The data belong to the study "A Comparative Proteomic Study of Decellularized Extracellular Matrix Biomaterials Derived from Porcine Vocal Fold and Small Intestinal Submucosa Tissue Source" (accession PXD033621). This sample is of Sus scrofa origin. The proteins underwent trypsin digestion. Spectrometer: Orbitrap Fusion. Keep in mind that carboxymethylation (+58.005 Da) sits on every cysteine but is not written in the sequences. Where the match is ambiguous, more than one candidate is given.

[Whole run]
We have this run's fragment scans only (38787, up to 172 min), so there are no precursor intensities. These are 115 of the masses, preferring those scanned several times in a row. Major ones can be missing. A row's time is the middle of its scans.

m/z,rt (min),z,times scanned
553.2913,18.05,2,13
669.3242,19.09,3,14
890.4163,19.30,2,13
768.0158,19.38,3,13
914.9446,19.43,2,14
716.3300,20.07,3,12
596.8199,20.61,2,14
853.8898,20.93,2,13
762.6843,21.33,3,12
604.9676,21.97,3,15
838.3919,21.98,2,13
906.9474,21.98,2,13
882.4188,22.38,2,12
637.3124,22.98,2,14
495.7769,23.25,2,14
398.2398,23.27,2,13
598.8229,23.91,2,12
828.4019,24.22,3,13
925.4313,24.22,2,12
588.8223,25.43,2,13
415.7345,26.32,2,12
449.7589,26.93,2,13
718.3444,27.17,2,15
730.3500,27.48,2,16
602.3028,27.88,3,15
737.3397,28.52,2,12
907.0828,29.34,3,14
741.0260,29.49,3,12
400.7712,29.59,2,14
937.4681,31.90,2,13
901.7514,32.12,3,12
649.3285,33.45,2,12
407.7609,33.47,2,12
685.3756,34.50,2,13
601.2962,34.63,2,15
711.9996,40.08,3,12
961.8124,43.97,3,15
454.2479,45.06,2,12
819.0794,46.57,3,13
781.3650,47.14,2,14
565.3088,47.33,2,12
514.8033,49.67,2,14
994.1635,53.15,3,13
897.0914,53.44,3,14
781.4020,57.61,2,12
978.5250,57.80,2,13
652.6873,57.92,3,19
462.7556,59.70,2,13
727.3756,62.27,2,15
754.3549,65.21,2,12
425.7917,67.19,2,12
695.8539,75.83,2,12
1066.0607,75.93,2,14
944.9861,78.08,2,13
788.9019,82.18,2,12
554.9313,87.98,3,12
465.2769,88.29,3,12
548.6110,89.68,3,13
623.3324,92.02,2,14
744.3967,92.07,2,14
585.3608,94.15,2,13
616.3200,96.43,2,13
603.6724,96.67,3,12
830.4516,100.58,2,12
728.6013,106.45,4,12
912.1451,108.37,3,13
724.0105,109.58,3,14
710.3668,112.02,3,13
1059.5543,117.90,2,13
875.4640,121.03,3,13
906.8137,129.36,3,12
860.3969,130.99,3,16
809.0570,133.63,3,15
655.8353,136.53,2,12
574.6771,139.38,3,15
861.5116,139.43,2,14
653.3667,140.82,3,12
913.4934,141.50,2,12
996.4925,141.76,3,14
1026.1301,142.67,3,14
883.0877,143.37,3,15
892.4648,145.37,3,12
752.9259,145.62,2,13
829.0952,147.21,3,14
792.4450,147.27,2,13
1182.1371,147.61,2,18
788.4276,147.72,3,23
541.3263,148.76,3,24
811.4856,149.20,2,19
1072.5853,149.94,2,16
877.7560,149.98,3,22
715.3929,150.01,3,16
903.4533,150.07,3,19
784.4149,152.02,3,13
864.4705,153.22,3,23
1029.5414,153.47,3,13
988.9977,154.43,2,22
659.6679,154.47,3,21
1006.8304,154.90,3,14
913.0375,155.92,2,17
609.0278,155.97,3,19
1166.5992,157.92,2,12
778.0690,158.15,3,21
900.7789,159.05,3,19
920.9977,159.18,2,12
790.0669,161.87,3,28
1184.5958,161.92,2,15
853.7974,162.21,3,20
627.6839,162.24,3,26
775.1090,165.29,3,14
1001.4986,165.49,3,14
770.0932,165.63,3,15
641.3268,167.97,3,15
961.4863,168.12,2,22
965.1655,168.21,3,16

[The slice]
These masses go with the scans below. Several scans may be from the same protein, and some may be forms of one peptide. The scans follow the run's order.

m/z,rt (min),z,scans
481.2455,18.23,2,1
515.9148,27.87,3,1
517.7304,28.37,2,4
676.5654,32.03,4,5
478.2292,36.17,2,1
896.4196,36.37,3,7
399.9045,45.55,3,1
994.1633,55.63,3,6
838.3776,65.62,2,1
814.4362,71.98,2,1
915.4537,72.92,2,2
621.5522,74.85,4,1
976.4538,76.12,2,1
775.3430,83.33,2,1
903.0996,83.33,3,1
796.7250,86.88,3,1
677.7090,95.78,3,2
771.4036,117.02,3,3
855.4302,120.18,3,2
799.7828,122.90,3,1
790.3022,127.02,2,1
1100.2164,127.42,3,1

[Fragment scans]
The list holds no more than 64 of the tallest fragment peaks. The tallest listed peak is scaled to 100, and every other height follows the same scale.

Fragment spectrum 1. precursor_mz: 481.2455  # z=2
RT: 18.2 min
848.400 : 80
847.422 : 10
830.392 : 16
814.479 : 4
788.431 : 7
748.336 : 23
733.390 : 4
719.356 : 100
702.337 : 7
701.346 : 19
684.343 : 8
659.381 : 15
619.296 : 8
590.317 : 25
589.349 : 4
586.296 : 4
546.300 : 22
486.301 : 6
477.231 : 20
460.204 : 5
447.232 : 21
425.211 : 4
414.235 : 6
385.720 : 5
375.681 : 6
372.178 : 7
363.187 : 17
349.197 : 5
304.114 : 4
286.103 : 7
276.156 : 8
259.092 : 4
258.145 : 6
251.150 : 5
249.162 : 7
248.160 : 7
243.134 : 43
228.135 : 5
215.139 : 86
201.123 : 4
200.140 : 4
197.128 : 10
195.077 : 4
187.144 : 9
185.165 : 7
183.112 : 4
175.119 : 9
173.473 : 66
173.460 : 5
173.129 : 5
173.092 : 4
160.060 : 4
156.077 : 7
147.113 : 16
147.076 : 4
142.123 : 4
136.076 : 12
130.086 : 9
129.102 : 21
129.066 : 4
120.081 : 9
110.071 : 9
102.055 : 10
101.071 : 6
Peptide call: IEELNSEK 0.99
Source protein: Glycogen debranching enzyme (A0A8D0I734)
Peak annotations: y(6) 719.356, a(2) 215.139, y(7) 848.400, b(2) 243.134, y(5) 590.317, y(1)-H2O 129.102, y(4) 477.231, y(6)-H2O 701.346, y(3) 363.187, y(7)-H2O 830.392, y(1) 147.113, immonium E 102.055, y(1)-NH3 130.086, y(2) 276.156, y(6)-NH3 702.337, b(3) 372.178, y(2)-H2O 258.145, y(4)-NH3 460.204, internal-LN 228.135, internal-EE 259.092, internal-LN-CO 200.140
Likely also present: SSELVSANR, 2+, precursor 481.75. Ions: y(1) 175.119, b(3) 304.114, y(4) 447.232, y(5) 546.300, y(6) 659.381, y(7) 788.431

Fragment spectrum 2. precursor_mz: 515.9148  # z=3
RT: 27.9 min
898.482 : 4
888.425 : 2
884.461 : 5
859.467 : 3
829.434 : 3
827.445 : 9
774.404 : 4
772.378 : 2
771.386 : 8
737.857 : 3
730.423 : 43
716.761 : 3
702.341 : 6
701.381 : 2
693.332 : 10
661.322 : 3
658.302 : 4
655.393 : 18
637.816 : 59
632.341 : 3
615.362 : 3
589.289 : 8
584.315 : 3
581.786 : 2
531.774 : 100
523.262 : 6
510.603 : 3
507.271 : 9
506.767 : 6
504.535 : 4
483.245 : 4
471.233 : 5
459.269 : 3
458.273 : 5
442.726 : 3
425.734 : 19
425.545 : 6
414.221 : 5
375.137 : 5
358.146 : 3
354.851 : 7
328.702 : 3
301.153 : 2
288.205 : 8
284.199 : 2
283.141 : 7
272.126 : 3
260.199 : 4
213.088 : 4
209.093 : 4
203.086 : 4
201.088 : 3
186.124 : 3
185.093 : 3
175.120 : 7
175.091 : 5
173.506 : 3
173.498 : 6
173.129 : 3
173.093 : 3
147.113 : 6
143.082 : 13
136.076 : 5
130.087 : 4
Peptide call: AAEPDPDYENLRR 0.99
Source protein: Ryanodine receptor 1 (RYR1, P16960)
Peak annotations: y(8)(2+) 531.774, y(10)(2+) 637.816, y(6)(2+) 425.734, b(2) 143.082, y(11)-H2O(2+) 693.332, y(9)(2+) 589.289, y(1) 175.120, y(10)(3+) 425.545, y(11)(2+) 702.341, y(8)-NH3(2+) 523.262, immonium Y 136.076, internal-PD 213.088, y(7)(2+) 483.245, y(12)(2+) 737.857, internal-PD-CO 185.093, internal-AE 201.088, internal-AE-CO 173.093, b(3) 272.126

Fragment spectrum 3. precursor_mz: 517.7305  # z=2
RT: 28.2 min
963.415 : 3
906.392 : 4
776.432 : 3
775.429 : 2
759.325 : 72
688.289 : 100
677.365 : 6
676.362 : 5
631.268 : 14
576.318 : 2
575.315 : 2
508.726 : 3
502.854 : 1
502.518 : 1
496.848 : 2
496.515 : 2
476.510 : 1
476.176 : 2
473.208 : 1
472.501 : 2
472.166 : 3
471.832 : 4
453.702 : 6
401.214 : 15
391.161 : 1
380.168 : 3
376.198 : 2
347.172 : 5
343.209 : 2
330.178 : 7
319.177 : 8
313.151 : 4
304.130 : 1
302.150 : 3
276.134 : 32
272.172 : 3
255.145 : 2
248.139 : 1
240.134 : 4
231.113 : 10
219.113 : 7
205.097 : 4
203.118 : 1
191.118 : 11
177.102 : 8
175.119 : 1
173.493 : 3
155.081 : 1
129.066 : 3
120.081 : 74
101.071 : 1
Peptide call: not identified

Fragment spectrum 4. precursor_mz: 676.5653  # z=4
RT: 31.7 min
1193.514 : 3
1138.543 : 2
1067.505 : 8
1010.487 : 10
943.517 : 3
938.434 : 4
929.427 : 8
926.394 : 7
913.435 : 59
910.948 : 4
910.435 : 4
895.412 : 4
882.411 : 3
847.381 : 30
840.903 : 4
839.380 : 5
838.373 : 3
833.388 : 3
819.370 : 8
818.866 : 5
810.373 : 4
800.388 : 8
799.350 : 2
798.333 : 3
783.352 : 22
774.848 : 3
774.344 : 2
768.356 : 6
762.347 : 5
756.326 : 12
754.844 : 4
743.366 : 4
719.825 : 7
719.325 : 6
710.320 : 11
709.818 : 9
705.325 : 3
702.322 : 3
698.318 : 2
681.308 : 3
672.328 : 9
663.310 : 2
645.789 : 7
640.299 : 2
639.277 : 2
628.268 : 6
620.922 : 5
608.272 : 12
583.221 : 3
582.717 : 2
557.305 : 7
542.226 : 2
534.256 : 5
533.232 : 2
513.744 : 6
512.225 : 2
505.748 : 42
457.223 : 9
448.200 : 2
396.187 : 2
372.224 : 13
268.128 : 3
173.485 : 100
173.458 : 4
Peptide call: DVMVGLMYPPPSYDAHELWHAM(ox)K 0.40; or DVM(ox)VGLMYPPPSYDAHELWHAMK 0.10; or DVMVGLM(ox)YPPPSYDAHELWHAMK 0.05; or none of these 0.45
Source protein: Annexin A10 (A0A8D0JM90), if the peptide is right
Peak annotations for the leading candidate: y(7)-NH3 913.435, y(7)-NH3(2+) 457.223, y(8) 1067.505, y(8)(2+) 534.256, y(9) 1138.543

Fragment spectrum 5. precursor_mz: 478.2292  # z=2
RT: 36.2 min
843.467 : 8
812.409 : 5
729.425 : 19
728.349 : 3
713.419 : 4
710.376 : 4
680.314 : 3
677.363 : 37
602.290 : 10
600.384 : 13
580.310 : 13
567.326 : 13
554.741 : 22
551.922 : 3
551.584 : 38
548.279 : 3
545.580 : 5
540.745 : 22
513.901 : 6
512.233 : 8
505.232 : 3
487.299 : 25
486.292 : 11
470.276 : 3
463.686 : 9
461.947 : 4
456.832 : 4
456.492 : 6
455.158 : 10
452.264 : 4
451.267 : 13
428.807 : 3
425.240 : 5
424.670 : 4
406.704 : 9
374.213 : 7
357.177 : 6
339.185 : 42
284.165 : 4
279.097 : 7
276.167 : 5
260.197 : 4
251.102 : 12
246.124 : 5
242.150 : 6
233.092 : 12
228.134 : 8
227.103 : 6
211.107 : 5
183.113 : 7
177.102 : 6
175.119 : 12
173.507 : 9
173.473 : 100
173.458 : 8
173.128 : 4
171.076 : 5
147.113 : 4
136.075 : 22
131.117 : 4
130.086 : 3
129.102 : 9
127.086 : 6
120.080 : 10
Peptide call: YDPELYR 0.90
Source protein: Ryanodine receptor 1 (RYR1, P16960)
Peak annotations: y(5)(2+) 339.185, y(5) 677.363, immonium Y 136.075, y(4) 580.310, y(3) 451.267, y(1) 175.119, a(2) 251.102, b(2) 279.097

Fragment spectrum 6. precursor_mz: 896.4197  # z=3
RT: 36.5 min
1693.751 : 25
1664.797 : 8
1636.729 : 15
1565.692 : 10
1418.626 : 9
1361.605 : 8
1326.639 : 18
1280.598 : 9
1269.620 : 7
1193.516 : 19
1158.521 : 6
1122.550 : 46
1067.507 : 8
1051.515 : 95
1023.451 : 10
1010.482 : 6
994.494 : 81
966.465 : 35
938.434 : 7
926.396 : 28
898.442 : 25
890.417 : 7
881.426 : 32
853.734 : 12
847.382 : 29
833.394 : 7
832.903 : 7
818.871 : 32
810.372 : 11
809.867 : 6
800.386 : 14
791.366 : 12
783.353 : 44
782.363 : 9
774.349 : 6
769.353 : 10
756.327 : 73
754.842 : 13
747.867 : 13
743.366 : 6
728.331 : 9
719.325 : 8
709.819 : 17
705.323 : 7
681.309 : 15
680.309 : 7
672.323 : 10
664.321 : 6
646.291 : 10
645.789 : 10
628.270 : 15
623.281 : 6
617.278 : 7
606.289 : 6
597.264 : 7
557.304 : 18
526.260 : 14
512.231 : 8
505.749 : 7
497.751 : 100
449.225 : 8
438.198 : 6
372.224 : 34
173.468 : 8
Peptide call: DVMVGLMYPPPSYDAHELWHAMK 0.60; or none of these 0.40
Source protein: Annexin A10 (A0A8D0JM90), if the peptide is right
Peak annotations: y(8) 1051.515, y(9) 1122.550, b(15) 1636.729, y(8)(2+) 526.260, b(14) 1565.692, y(5) 672.323, parent-H2O(3+) 890.417

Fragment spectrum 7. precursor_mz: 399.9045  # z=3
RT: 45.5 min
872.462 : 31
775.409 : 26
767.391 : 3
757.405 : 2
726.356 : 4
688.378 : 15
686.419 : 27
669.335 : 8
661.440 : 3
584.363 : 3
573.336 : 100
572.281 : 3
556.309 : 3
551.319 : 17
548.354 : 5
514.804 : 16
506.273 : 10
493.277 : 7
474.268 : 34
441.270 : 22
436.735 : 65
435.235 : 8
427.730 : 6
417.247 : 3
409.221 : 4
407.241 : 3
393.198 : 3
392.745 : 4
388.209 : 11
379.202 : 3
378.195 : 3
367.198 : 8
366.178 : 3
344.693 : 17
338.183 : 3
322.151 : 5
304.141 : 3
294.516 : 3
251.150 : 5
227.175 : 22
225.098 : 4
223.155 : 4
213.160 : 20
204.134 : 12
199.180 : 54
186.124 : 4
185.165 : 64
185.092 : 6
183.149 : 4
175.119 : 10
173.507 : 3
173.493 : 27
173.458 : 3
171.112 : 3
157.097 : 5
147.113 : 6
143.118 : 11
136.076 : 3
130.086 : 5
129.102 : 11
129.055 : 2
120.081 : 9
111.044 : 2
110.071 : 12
Peptide call: VIIPSHLAYGK 0.99
Source protein: peptidylprolyl isomerase (A0A4X1WDW0)
Peak annotations: y(8)(2+) 436.735, a(2) 185.165, internal-II-CO 199.180, y(8) 872.462, y(7) 775.409, internal-II 227.175, b(2) 213.160, y(6)(2+) 344.693, y(5) 551.319, y(6) 688.378, immonium H 110.071, y(2) 204.134, y(1)-H2O 129.102, y(7)(2+) 388.209, internal-PSHLA 506.273, internal-PSHLAY 669.335, y(3) 367.198, internal-IPSH 435.235, y(9)(2+) 493.277, y(8)-H2O(2+) 427.730, y(1) 147.113, internal-PS 185.092, y(1)-NH3 130.086, internal-PSH 322.151, internal-PS-CO 157.097, internal-HL 251.150, internal-HL-CO 223.155, y(2)-H2O 186.124, internal-SHLA 409.221, internal-SH 225.098, immonium Y 136.076, internal-SHL 338.183, y(7)-H2O(2+) 379.202, internal-PSH-H2O 304.141, y(7)-H2O 757.405

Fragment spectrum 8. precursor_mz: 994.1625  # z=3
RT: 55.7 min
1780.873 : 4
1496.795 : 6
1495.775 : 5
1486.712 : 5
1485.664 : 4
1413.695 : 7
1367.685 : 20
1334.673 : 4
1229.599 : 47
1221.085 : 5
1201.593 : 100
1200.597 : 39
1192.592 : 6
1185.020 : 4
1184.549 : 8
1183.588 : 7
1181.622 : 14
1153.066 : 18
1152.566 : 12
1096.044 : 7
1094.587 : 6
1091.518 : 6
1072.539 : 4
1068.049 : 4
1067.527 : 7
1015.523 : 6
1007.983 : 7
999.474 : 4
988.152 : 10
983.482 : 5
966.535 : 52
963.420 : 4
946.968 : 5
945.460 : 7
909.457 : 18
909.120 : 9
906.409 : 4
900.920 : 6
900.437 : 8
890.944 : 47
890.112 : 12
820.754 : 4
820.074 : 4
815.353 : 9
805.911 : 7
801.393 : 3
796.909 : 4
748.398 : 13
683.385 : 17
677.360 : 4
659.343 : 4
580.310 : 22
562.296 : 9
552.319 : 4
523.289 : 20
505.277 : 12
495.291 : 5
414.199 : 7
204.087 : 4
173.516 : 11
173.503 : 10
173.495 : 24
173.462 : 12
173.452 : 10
Peptide call: unknown

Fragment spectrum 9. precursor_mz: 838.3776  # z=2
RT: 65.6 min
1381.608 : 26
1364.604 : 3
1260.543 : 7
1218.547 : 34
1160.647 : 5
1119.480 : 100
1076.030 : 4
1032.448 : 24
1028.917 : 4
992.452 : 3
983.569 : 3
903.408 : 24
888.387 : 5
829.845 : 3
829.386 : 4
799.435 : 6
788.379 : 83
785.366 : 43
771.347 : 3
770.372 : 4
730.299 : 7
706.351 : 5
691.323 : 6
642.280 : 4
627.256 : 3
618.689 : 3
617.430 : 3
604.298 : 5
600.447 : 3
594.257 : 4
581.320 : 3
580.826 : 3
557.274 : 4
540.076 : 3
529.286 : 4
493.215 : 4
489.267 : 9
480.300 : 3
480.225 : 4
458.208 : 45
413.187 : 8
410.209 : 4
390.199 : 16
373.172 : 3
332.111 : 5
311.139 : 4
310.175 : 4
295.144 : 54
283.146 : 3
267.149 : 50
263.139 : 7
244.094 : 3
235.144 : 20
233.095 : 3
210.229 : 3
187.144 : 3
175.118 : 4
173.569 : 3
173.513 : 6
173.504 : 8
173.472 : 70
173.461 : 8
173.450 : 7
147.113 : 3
Peptide call: FFYVSEDPSDVNEK 0.99
Source protein: Glycogen debranching enzyme (A0A8D0I734)
Peak annotations: y(10) 1119.480, y(7) 788.379, b(2) 295.144, a(2) 267.149, b(3) 458.208, y(11) 1218.547, y(12) 1381.608, y(8) 903.408, y(9) 1032.448, internal-YV-CO 235.144, y(3) 390.199, y(4) 489.267, internal-YV 263.139, y(6) 691.323, y(5) 604.298, internal-SED 332.111, b(7) 888.387, y(7)-H2O 770.372, b(4) 557.274, internal-FY 311.139, internal-FYV 410.209, internal-FY-CO 283.146, y(3)-NH3 373.172, y(7)-NH3 771.347, y(1) 147.113, internal-NE 244.094

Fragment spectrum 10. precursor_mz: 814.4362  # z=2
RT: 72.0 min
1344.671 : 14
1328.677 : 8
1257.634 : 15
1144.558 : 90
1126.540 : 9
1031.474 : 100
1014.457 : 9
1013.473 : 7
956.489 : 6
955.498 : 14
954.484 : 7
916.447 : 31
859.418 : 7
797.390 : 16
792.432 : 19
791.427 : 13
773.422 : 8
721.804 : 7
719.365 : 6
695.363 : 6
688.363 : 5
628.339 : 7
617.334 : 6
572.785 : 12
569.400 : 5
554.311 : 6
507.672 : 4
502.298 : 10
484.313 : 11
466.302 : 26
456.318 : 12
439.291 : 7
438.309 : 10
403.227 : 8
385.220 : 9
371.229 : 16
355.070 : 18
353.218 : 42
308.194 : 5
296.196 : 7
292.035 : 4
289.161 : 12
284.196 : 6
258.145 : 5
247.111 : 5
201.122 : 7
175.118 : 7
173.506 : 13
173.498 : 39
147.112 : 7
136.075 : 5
Peptide call: LGISILN(deam)GGNADVQQK 0.99
Source protein: Ryanodine receptor 1 (RYR1, P16960)
Peak annotations: y(10) 1031.474, y(11) 1144.558, b(4)-H2O 353.218, y(9) 916.447, b(5)-H2O 466.302, b(4) 371.229, y(12) 1257.634, y(13) 1344.671, a(5) 456.318, y(11)(2+) 572.785, b(5) 484.313, y(4) 502.298, y(11)-H2O 1126.540, y(10)-NH3 1014.457, y(3)-H2O 385.220, y(3) 403.227, y(10)-H2O 1013.473, y(1) 147.112, internal-IS 201.122, y(8) 859.418, b(3) 284.196, y(6) 688.363, y(2)-NH3 258.145

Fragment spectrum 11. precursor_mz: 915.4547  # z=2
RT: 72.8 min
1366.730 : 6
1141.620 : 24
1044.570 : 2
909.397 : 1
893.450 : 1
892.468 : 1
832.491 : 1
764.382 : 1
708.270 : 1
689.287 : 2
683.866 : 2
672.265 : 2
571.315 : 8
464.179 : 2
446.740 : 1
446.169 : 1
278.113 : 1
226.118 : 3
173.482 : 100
Peptide call: EGYNPQPPDLSGVTLSR 0.90
Source protein: Ryanodine receptor 1 (RYR1, P16960)
Peak annotations: y(11) 1141.620, y(11)(2+) 571.315, y(13) 1366.730, y(13)(2+) 683.866, y(10) 1044.570, b(6) 689.287, b(4) 464.179, b(6)-NH3 672.265, b(4)-H2O 446.169, y(8) 832.491

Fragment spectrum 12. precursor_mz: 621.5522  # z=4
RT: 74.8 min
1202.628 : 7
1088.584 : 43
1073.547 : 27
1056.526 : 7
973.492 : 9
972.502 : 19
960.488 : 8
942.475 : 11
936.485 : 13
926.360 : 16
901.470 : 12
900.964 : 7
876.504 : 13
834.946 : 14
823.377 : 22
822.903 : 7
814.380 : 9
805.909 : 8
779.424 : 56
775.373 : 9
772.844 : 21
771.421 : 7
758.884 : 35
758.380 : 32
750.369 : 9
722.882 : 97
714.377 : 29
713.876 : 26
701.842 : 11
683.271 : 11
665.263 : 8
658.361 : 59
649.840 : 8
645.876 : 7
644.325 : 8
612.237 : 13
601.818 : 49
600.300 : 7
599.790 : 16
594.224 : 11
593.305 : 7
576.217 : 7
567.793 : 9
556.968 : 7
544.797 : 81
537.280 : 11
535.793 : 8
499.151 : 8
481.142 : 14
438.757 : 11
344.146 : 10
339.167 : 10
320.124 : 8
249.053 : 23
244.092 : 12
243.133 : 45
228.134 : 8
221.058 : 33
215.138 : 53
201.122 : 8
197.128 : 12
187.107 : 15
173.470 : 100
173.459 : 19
Peptide call: SCYSLADQLELNPDFSRPNKK 0.99
Source protein: Glycogen debranching enzyme (A0A8D0I734)
Peak annotations: y(12)(2+) 722.882, y(9)(2+) 544.797, y(11)(2+) 658.361, y(13)(2+) 779.424, internal-LE-CO 215.138, y(10)(2+) 601.818, internal-LE 243.133, y(9) 1088.584, a(2) 221.058, y(12)-H2O(2+) M+1 714.377, y(12)-H2O(2+) 713.876, b(2) 249.053, b(8) 926.360, b(4)-H2O 481.142, y(14)-NH3(2+) 834.946, b(5) 612.237, y(7) 876.504, y(16)(2+) 936.485, y(15)(2+) M+1 901.470, internal-DQ 244.092, y(7)(2+) 438.757, b(5)-H2O 594.224, b(6) 683.271, b(6)-H2O 665.263, y(9)-H2O(2+) 535.793, internal-LN 228.134, internal-SL 201.122, y(11)-NH3(2+) 649.840, b(4) 499.151, y(15)(2+) 900.964, y(10) 1202.628, y(10)-NH3(2+) 593.305

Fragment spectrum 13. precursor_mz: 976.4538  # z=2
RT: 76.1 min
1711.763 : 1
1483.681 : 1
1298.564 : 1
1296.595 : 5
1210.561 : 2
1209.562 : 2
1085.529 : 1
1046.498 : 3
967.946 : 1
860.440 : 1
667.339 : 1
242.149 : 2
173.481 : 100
Peptide call: IQNNWSYGENIDEELK 0.90
Source protein: Ryanodine receptor 1 (RYR1, P16960)
Peak annotations: y(11) 1296.595, y(9) 1046.498, y(10) M+1 1210.561, y(10) 1209.562, b(2) 242.149, y(7) 860.440, parent-NH3(2+) 967.946

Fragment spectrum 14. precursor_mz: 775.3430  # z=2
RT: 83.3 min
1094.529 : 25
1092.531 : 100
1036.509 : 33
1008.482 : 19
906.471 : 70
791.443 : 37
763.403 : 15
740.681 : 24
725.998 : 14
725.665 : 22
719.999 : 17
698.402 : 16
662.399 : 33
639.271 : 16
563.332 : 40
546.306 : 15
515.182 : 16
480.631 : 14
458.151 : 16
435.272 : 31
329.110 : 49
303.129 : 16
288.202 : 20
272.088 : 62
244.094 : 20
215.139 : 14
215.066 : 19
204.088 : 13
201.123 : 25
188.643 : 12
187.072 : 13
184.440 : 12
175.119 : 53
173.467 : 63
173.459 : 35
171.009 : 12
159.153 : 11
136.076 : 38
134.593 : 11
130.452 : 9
Peptide call: (ac)-GDGGEGEDEVQFLR 0.99
Source protein: Ryanodine receptor 1 (RYR1, P16960)
Peak annotations: y(9) 1092.531, y(7) 906.471, b(3) 272.088, y(1) 175.119, b(4) 329.110, y(4) 563.332, y(6) 791.443, y(5) 662.399, y(3) 435.272, y(2) 288.202, a(3) 244.094, b(2) 215.066, b(5) 458.151, b(6) 515.182, y(4)-NH3 546.306, a(2) 187.072

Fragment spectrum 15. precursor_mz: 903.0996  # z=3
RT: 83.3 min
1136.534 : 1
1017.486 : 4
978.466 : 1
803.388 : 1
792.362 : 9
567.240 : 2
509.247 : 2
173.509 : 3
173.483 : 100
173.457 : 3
Peptide call: TLLGYGYNIEPPDQEPSQVESQSR 0.60; or none of these 0.40
Source protein: Ryanodine receptor 1 (RYR1, P16960), if the peptide is right
Peak annotations: y(14)(2+) 792.362, y(9) 1017.486, y(9)(2+) 509.247

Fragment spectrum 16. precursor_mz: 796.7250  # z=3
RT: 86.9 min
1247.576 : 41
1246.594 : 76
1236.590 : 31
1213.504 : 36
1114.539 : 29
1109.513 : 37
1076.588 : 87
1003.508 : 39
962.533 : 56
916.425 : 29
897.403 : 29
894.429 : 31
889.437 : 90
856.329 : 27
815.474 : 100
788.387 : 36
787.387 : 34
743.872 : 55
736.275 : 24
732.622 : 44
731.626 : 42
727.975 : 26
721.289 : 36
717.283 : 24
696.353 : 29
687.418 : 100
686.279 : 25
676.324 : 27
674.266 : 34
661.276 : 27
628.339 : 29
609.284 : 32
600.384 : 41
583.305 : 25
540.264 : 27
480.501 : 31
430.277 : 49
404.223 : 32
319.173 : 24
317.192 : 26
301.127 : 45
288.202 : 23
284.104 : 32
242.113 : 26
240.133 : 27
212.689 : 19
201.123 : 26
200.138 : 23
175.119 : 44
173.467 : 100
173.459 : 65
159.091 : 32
Peptide call: WNPAASPSDTGEVNFQSGIIAAR 0.99
Source protein: Glycogen debranching enzyme (A0A8D0I734)
Peak annotations: y(7) 687.418, y(8) 815.474, y(10) 1076.588, y(9) 962.533, y(4) 430.277, b(2) 301.127, y(1) 175.119, y(6) 600.384, b(12) 1213.504, immonium W 159.091, b(6)-H2O 609.284, b(2)-NH3 284.104, b(5) 540.264, internal-PAA 240.133, y(3) 317.192

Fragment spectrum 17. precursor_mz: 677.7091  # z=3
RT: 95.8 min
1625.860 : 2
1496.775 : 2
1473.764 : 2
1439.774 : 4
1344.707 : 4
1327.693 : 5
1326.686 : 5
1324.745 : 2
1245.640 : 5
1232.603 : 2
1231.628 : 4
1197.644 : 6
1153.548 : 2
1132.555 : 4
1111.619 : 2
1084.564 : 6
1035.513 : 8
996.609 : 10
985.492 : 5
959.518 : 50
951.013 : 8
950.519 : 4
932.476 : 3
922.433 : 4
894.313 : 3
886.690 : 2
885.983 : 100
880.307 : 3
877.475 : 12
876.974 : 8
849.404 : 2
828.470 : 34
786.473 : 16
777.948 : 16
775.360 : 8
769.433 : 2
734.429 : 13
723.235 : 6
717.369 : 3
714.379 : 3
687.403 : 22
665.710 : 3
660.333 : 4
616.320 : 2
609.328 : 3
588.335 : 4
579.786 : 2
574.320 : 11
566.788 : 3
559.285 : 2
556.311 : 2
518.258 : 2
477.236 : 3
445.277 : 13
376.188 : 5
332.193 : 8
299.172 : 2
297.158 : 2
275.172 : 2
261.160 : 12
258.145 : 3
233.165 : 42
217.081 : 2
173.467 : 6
Peptide call: IFDTSLSRDPLVIELGQK 0.99
Source protein: peptidylprolyl isomerase (A0A4X1WDW0)
Peak annotations: y(16)(2+) 885.983, y(17)(2+) 959.518, a(2) 233.165, y(15)(2+) 828.470, y(6) 687.403, y(14)(2+) 777.948, y(7) 786.473, y(4) 445.277, y(13)(2+) 734.429, b(2) 261.160, y(16)-NH3(2+) 877.475, y(5) 574.320, y(9) 996.609, y(3) 332.193, y(16)-H2O(2+) 876.974, b(9) 1035.513, y(17)-NH3(2+) 951.013, b(11) 1245.640, b(3) 376.188, b(12)-NH3 1327.693, b(12) 1344.707, b(10) 1132.555, b(13)-H2O 1439.774, y(17)-H2O(2+) 950.519, b(10)(2+) 566.788, b(4) 477.236, y(2)-NH3 258.145, b(9)(2+) 518.258, internal-LGQ 299.172, y(2) 275.172, internal-DT 217.081

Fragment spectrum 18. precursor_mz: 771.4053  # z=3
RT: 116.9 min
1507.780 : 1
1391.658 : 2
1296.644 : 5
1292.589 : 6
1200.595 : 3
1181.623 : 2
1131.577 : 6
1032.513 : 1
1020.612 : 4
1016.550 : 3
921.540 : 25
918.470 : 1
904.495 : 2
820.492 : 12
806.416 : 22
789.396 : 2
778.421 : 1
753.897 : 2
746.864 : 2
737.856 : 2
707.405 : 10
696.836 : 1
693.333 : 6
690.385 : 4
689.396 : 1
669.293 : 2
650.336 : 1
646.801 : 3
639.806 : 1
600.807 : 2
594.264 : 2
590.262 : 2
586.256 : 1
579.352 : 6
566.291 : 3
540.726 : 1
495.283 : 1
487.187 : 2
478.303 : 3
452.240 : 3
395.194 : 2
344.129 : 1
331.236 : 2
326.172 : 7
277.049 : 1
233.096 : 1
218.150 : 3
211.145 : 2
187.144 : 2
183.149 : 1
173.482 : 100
Peptide call: VGADNHVLPLDCVTLQTFLAK 0.99
Source protein: Glycogen debranching enzyme (A0A8D0I734)
Peak annotations: y(8) 921.540, b(8) 806.416, y(7) 820.492, y(6) 707.405, internal-PLD 326.172, y(5) 579.352, b(12) 1292.589, b(7) 693.333, b(11) 1131.577, y(11) 1296.644, y(9) 1020.612, y(6)-NH3 690.385, b(11)(2+) 566.291, y(4) 478.303, b(10) 1016.550, y(2) 218.150, b(12)(2+) 646.801, b(9)(2+) 452.240, b(8)-NH3(2+) 395.194, y(10) 1181.623, y(3) 331.236, y(13)(2+) 753.897, b(13) 1391.658, b(6) 594.264, b(14)-H2O(2+) 737.856, internal-PLDC 487.187, internal-LP 211.145, b(14)(2+) 746.864, b(8)-NH3 789.396, a(8) 778.421, internal-LP-CO 183.149, internal-DC 277.049, y(6)-H2O 689.396, internal-PLDCV 586.256

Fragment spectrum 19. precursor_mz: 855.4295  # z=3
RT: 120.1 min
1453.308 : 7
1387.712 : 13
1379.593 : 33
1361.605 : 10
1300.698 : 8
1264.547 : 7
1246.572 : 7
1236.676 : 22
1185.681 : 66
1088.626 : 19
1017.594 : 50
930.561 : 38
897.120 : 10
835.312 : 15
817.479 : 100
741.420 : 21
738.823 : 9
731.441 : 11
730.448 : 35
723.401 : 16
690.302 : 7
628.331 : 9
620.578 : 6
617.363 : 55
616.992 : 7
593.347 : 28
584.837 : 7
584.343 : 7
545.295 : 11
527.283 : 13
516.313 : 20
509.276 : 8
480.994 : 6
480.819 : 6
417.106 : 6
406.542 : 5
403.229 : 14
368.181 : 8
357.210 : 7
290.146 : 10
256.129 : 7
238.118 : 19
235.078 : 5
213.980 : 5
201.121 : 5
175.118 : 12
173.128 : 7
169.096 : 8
Peptide call: TGVSTVTLGECASDPASISLTLLDR 0.99
Source protein: Parotid secretory protein (A0A4X1T1Z0)
Peak annotations: y(7) 817.479, y(11) 1185.681, y(5) 617.363, y(9) 1017.594, y(8) 930.561, y(6) 730.448, b(14) 1379.593, y(11)(2+) 593.347, b(8)-H2O 741.420, y(4) 516.313, y(10) 1088.626, internal-PAS-H2O 238.118, y(3) 403.229, b(6)-H2O 527.283, y(1) 175.118, b(6) 545.295, y(2) 290.146, b(14)-H2O 1361.605, b(7)-H2O 628.331, y(12) 1300.698, internal-PA 169.096, internal-PAS 256.129, y(11)-H2O(2+) 584.343, b(13)-H2O 1246.572, y(11)-NH3(2+) 584.837, y(6)-NH3(2+) 357.210

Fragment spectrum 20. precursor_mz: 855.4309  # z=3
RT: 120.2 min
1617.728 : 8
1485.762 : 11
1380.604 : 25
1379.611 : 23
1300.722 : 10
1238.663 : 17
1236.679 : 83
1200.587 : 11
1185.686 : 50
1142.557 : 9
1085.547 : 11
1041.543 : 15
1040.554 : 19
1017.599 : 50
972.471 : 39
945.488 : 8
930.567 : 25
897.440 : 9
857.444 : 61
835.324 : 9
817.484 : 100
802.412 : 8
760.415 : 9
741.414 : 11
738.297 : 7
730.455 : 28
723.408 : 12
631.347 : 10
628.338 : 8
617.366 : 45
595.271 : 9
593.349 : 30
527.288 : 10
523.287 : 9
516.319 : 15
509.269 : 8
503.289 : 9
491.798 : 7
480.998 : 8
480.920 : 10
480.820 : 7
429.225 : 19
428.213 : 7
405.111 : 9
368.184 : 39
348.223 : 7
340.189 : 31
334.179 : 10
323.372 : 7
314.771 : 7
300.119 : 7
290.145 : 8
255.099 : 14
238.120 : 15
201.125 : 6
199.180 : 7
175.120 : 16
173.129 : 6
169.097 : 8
The same precursor as scan 19 and at about the same time. The peaks in common include that scan's y(5), y(6), y(7), y(8), y(9), y(11), y(11)(2+) and y(12).
Peptide call: TGVSTVTLGECASDPASISLTLLDR 0.90
Source protein: Parotid secretory protein (A0A4X1T1Z0)
Peak annotations: y(7) 817.484, y(9) 1017.599, y(11) 1185.686, y(5) 617.366, y(11)(2+) 593.349, y(6) 730.455, y(8) 930.567, b(14) M+1 1380.604, b(14) 1379.611, y(1) 175.120, y(4) 516.319, b(8)-H2O 741.414, b(6)-H2O 527.288, y(12) 1300.722, b(7)-H2O 628.338, b(10) 945.488, y(2) 290.145, internal-PA 169.097, internal-SDP 300.119, b(5)-H2O 428.213, internal-TV 201.125, internal-TV-CO 173.129

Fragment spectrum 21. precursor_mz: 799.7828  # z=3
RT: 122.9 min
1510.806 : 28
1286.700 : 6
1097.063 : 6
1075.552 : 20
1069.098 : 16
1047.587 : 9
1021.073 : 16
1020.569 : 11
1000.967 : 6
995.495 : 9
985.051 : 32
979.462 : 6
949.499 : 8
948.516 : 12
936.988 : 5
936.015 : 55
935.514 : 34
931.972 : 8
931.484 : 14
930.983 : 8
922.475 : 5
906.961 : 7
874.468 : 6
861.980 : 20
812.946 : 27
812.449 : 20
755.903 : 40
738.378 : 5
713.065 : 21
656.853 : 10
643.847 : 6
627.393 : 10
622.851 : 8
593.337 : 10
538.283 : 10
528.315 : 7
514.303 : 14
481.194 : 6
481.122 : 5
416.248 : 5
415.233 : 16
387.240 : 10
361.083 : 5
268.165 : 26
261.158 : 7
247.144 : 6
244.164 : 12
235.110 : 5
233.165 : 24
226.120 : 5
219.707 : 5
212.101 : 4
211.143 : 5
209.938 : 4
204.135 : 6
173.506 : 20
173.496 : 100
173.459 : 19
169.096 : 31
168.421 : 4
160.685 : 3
Peptide call: LFPAVFVLPTHQNVIQFELGK 0.95
Source protein: Ryanodine receptor 1 (RYR1, P16960)
Peak annotations: y(16)(2+) M+1 936.015, y(13)(2+) 755.903, y(16)(2+) 935.514, y(17)(2+) 985.051, y(13) 1510.806, y(14)(2+) M+1 812.946, internal-PAV 268.165, a(2) 233.165, y(19)(3+) 713.065, y(15)(2+) 861.980, y(14)(2+) 812.449, y(18)(2+) M+1 1021.073, y(19)(2+) 1069.098, internal-FPAV 415.233, internal-PAVFV 514.303, y(18)(2+) 1020.569, y(11)(2+) 656.853, y(5) 593.337, y(9) 1047.587, b(2) 261.158, b(5) 528.315, y(2) 204.135

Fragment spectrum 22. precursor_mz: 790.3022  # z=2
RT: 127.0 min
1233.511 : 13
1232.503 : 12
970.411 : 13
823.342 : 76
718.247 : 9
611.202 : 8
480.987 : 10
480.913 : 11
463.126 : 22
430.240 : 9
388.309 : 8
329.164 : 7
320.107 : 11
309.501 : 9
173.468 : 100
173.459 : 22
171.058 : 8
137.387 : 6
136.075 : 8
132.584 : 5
Peptide call: CWDFFPAGDCFR 0.90
Source protein: Ryanodine receptor 1 (RYR1, P16960)
Peak annotations: y(7) 823.342, b(3) 463.126, y(8) 970.411, y(10) M+1 1233.511, y(10) 1232.503, a(2) 320.107

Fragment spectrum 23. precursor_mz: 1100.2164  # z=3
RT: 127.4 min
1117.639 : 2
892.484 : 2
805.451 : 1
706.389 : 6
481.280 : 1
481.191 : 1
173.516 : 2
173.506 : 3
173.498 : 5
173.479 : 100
Peptide call: LVTSPGQHLLAPEDVVSCCLDLSVPSISFR 0.60; or none of these 0.40
Source protein: Ryanodine receptor 1 (RYR1, P16960), if the peptide is right
Peak annotations: y(6) 706.389, y(8) 892.484, b(11) 1117.639, y(7) 805.451

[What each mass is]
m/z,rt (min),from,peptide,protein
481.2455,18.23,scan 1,IEELNSEK,Glycogen debranching enzyme (A0A8D0I734)
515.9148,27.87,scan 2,AAEPDPDYENLRR,RYR1
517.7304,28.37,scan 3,unknown,-
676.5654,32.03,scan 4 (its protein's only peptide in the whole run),DVMVGLMYPPPSYDAHELWHAM(ox)K (only a guess),"Annexin A10 (A0A8D0JM90), if the peptide is right (rests on one peptide)"
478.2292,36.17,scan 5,YDPELYR,RYR1
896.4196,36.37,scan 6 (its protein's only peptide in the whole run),DVMVGLMYPPPSYDAHELWHAMK (uncertain),"Annexin A10 (A0A8D0JM90), if the peptide is right (rests on one peptide)"
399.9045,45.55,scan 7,VIIPSHLAYGK,peptidylprolyl isomerase (A0A4X1WDW0)
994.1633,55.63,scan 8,unknown,-
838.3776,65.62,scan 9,FFYVSEDPSDVNEK,Glycogen debranching enzyme (A0A8D0I734)
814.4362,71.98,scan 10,LGISILN(deam)GGNADVQQK,RYR1
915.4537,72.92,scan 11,EGYNPQPPDLSGVTLSR,RYR1
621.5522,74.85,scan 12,SCYSLADQLELNPDFSRPNKK,Glycogen debranching enzyme (A0A8D0I734)
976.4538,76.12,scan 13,IQNNWSYGENIDEELK,RYR1
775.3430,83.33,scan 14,(ac)-GDGGEGEDEVQFLR,RYR1
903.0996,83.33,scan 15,TLLGYGYNIEPPDQEPSQVESQSR (uncertain),"RYR1, if the peptide is right"
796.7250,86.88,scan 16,WNPAASPSDTGEVNFQSGIIAAR,Glycogen debranching enzyme (A0A8D0I734)
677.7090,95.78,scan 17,IFDTSLSRDPLVIELGQK,peptidylprolyl isomerase (A0A4X1WDW0)
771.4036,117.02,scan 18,VGADNHVLPLDCVTLQTFLAK,Glycogen debranching enzyme (A0A8D0I734)
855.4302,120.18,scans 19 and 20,TGVSTVTLGECASDPASISLTLLDR,Parotid secretory protein (A0A4X1T1Z0)
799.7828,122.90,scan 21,LFPAVFVLPTHQNVIQFELGK,RYR1
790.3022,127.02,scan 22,CWDFFPAGDCFR,RYR1
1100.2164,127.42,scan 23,LVTSPGQHLLAPEDVVSCCLDLSVPSISFR (uncertain),"RYR1, if the peptide is right"

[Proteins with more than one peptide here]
- Scans 1, 9, 12, 16 and 18: 5 peptides of Glycogen debranching enzyme (A0A8D0I734). These scans cover residues 115-135, 171-191, 378-385, 680-702 and 1338-1351 of its 1532 residues.
- Scans 2, 5, 10, 11, 13, 14, 21 and 22: 8 peptides of Ryanodine receptor 1 (RYR1, P16960). These scans cover residues 2-15, 1325-1337, 1548-1568, 2692-2698, 2772-2787, 2854-2870, 3795-3810 and 5016-5027 of its 5035 residues. Scans 15 and 23 may belong here too.
- Scans 7 and 17: 2 peptides of peptidylprolyl isomerase (A0A4X1WDW0). These scans cover residues 104-121 and 142-152 of its 289 residues.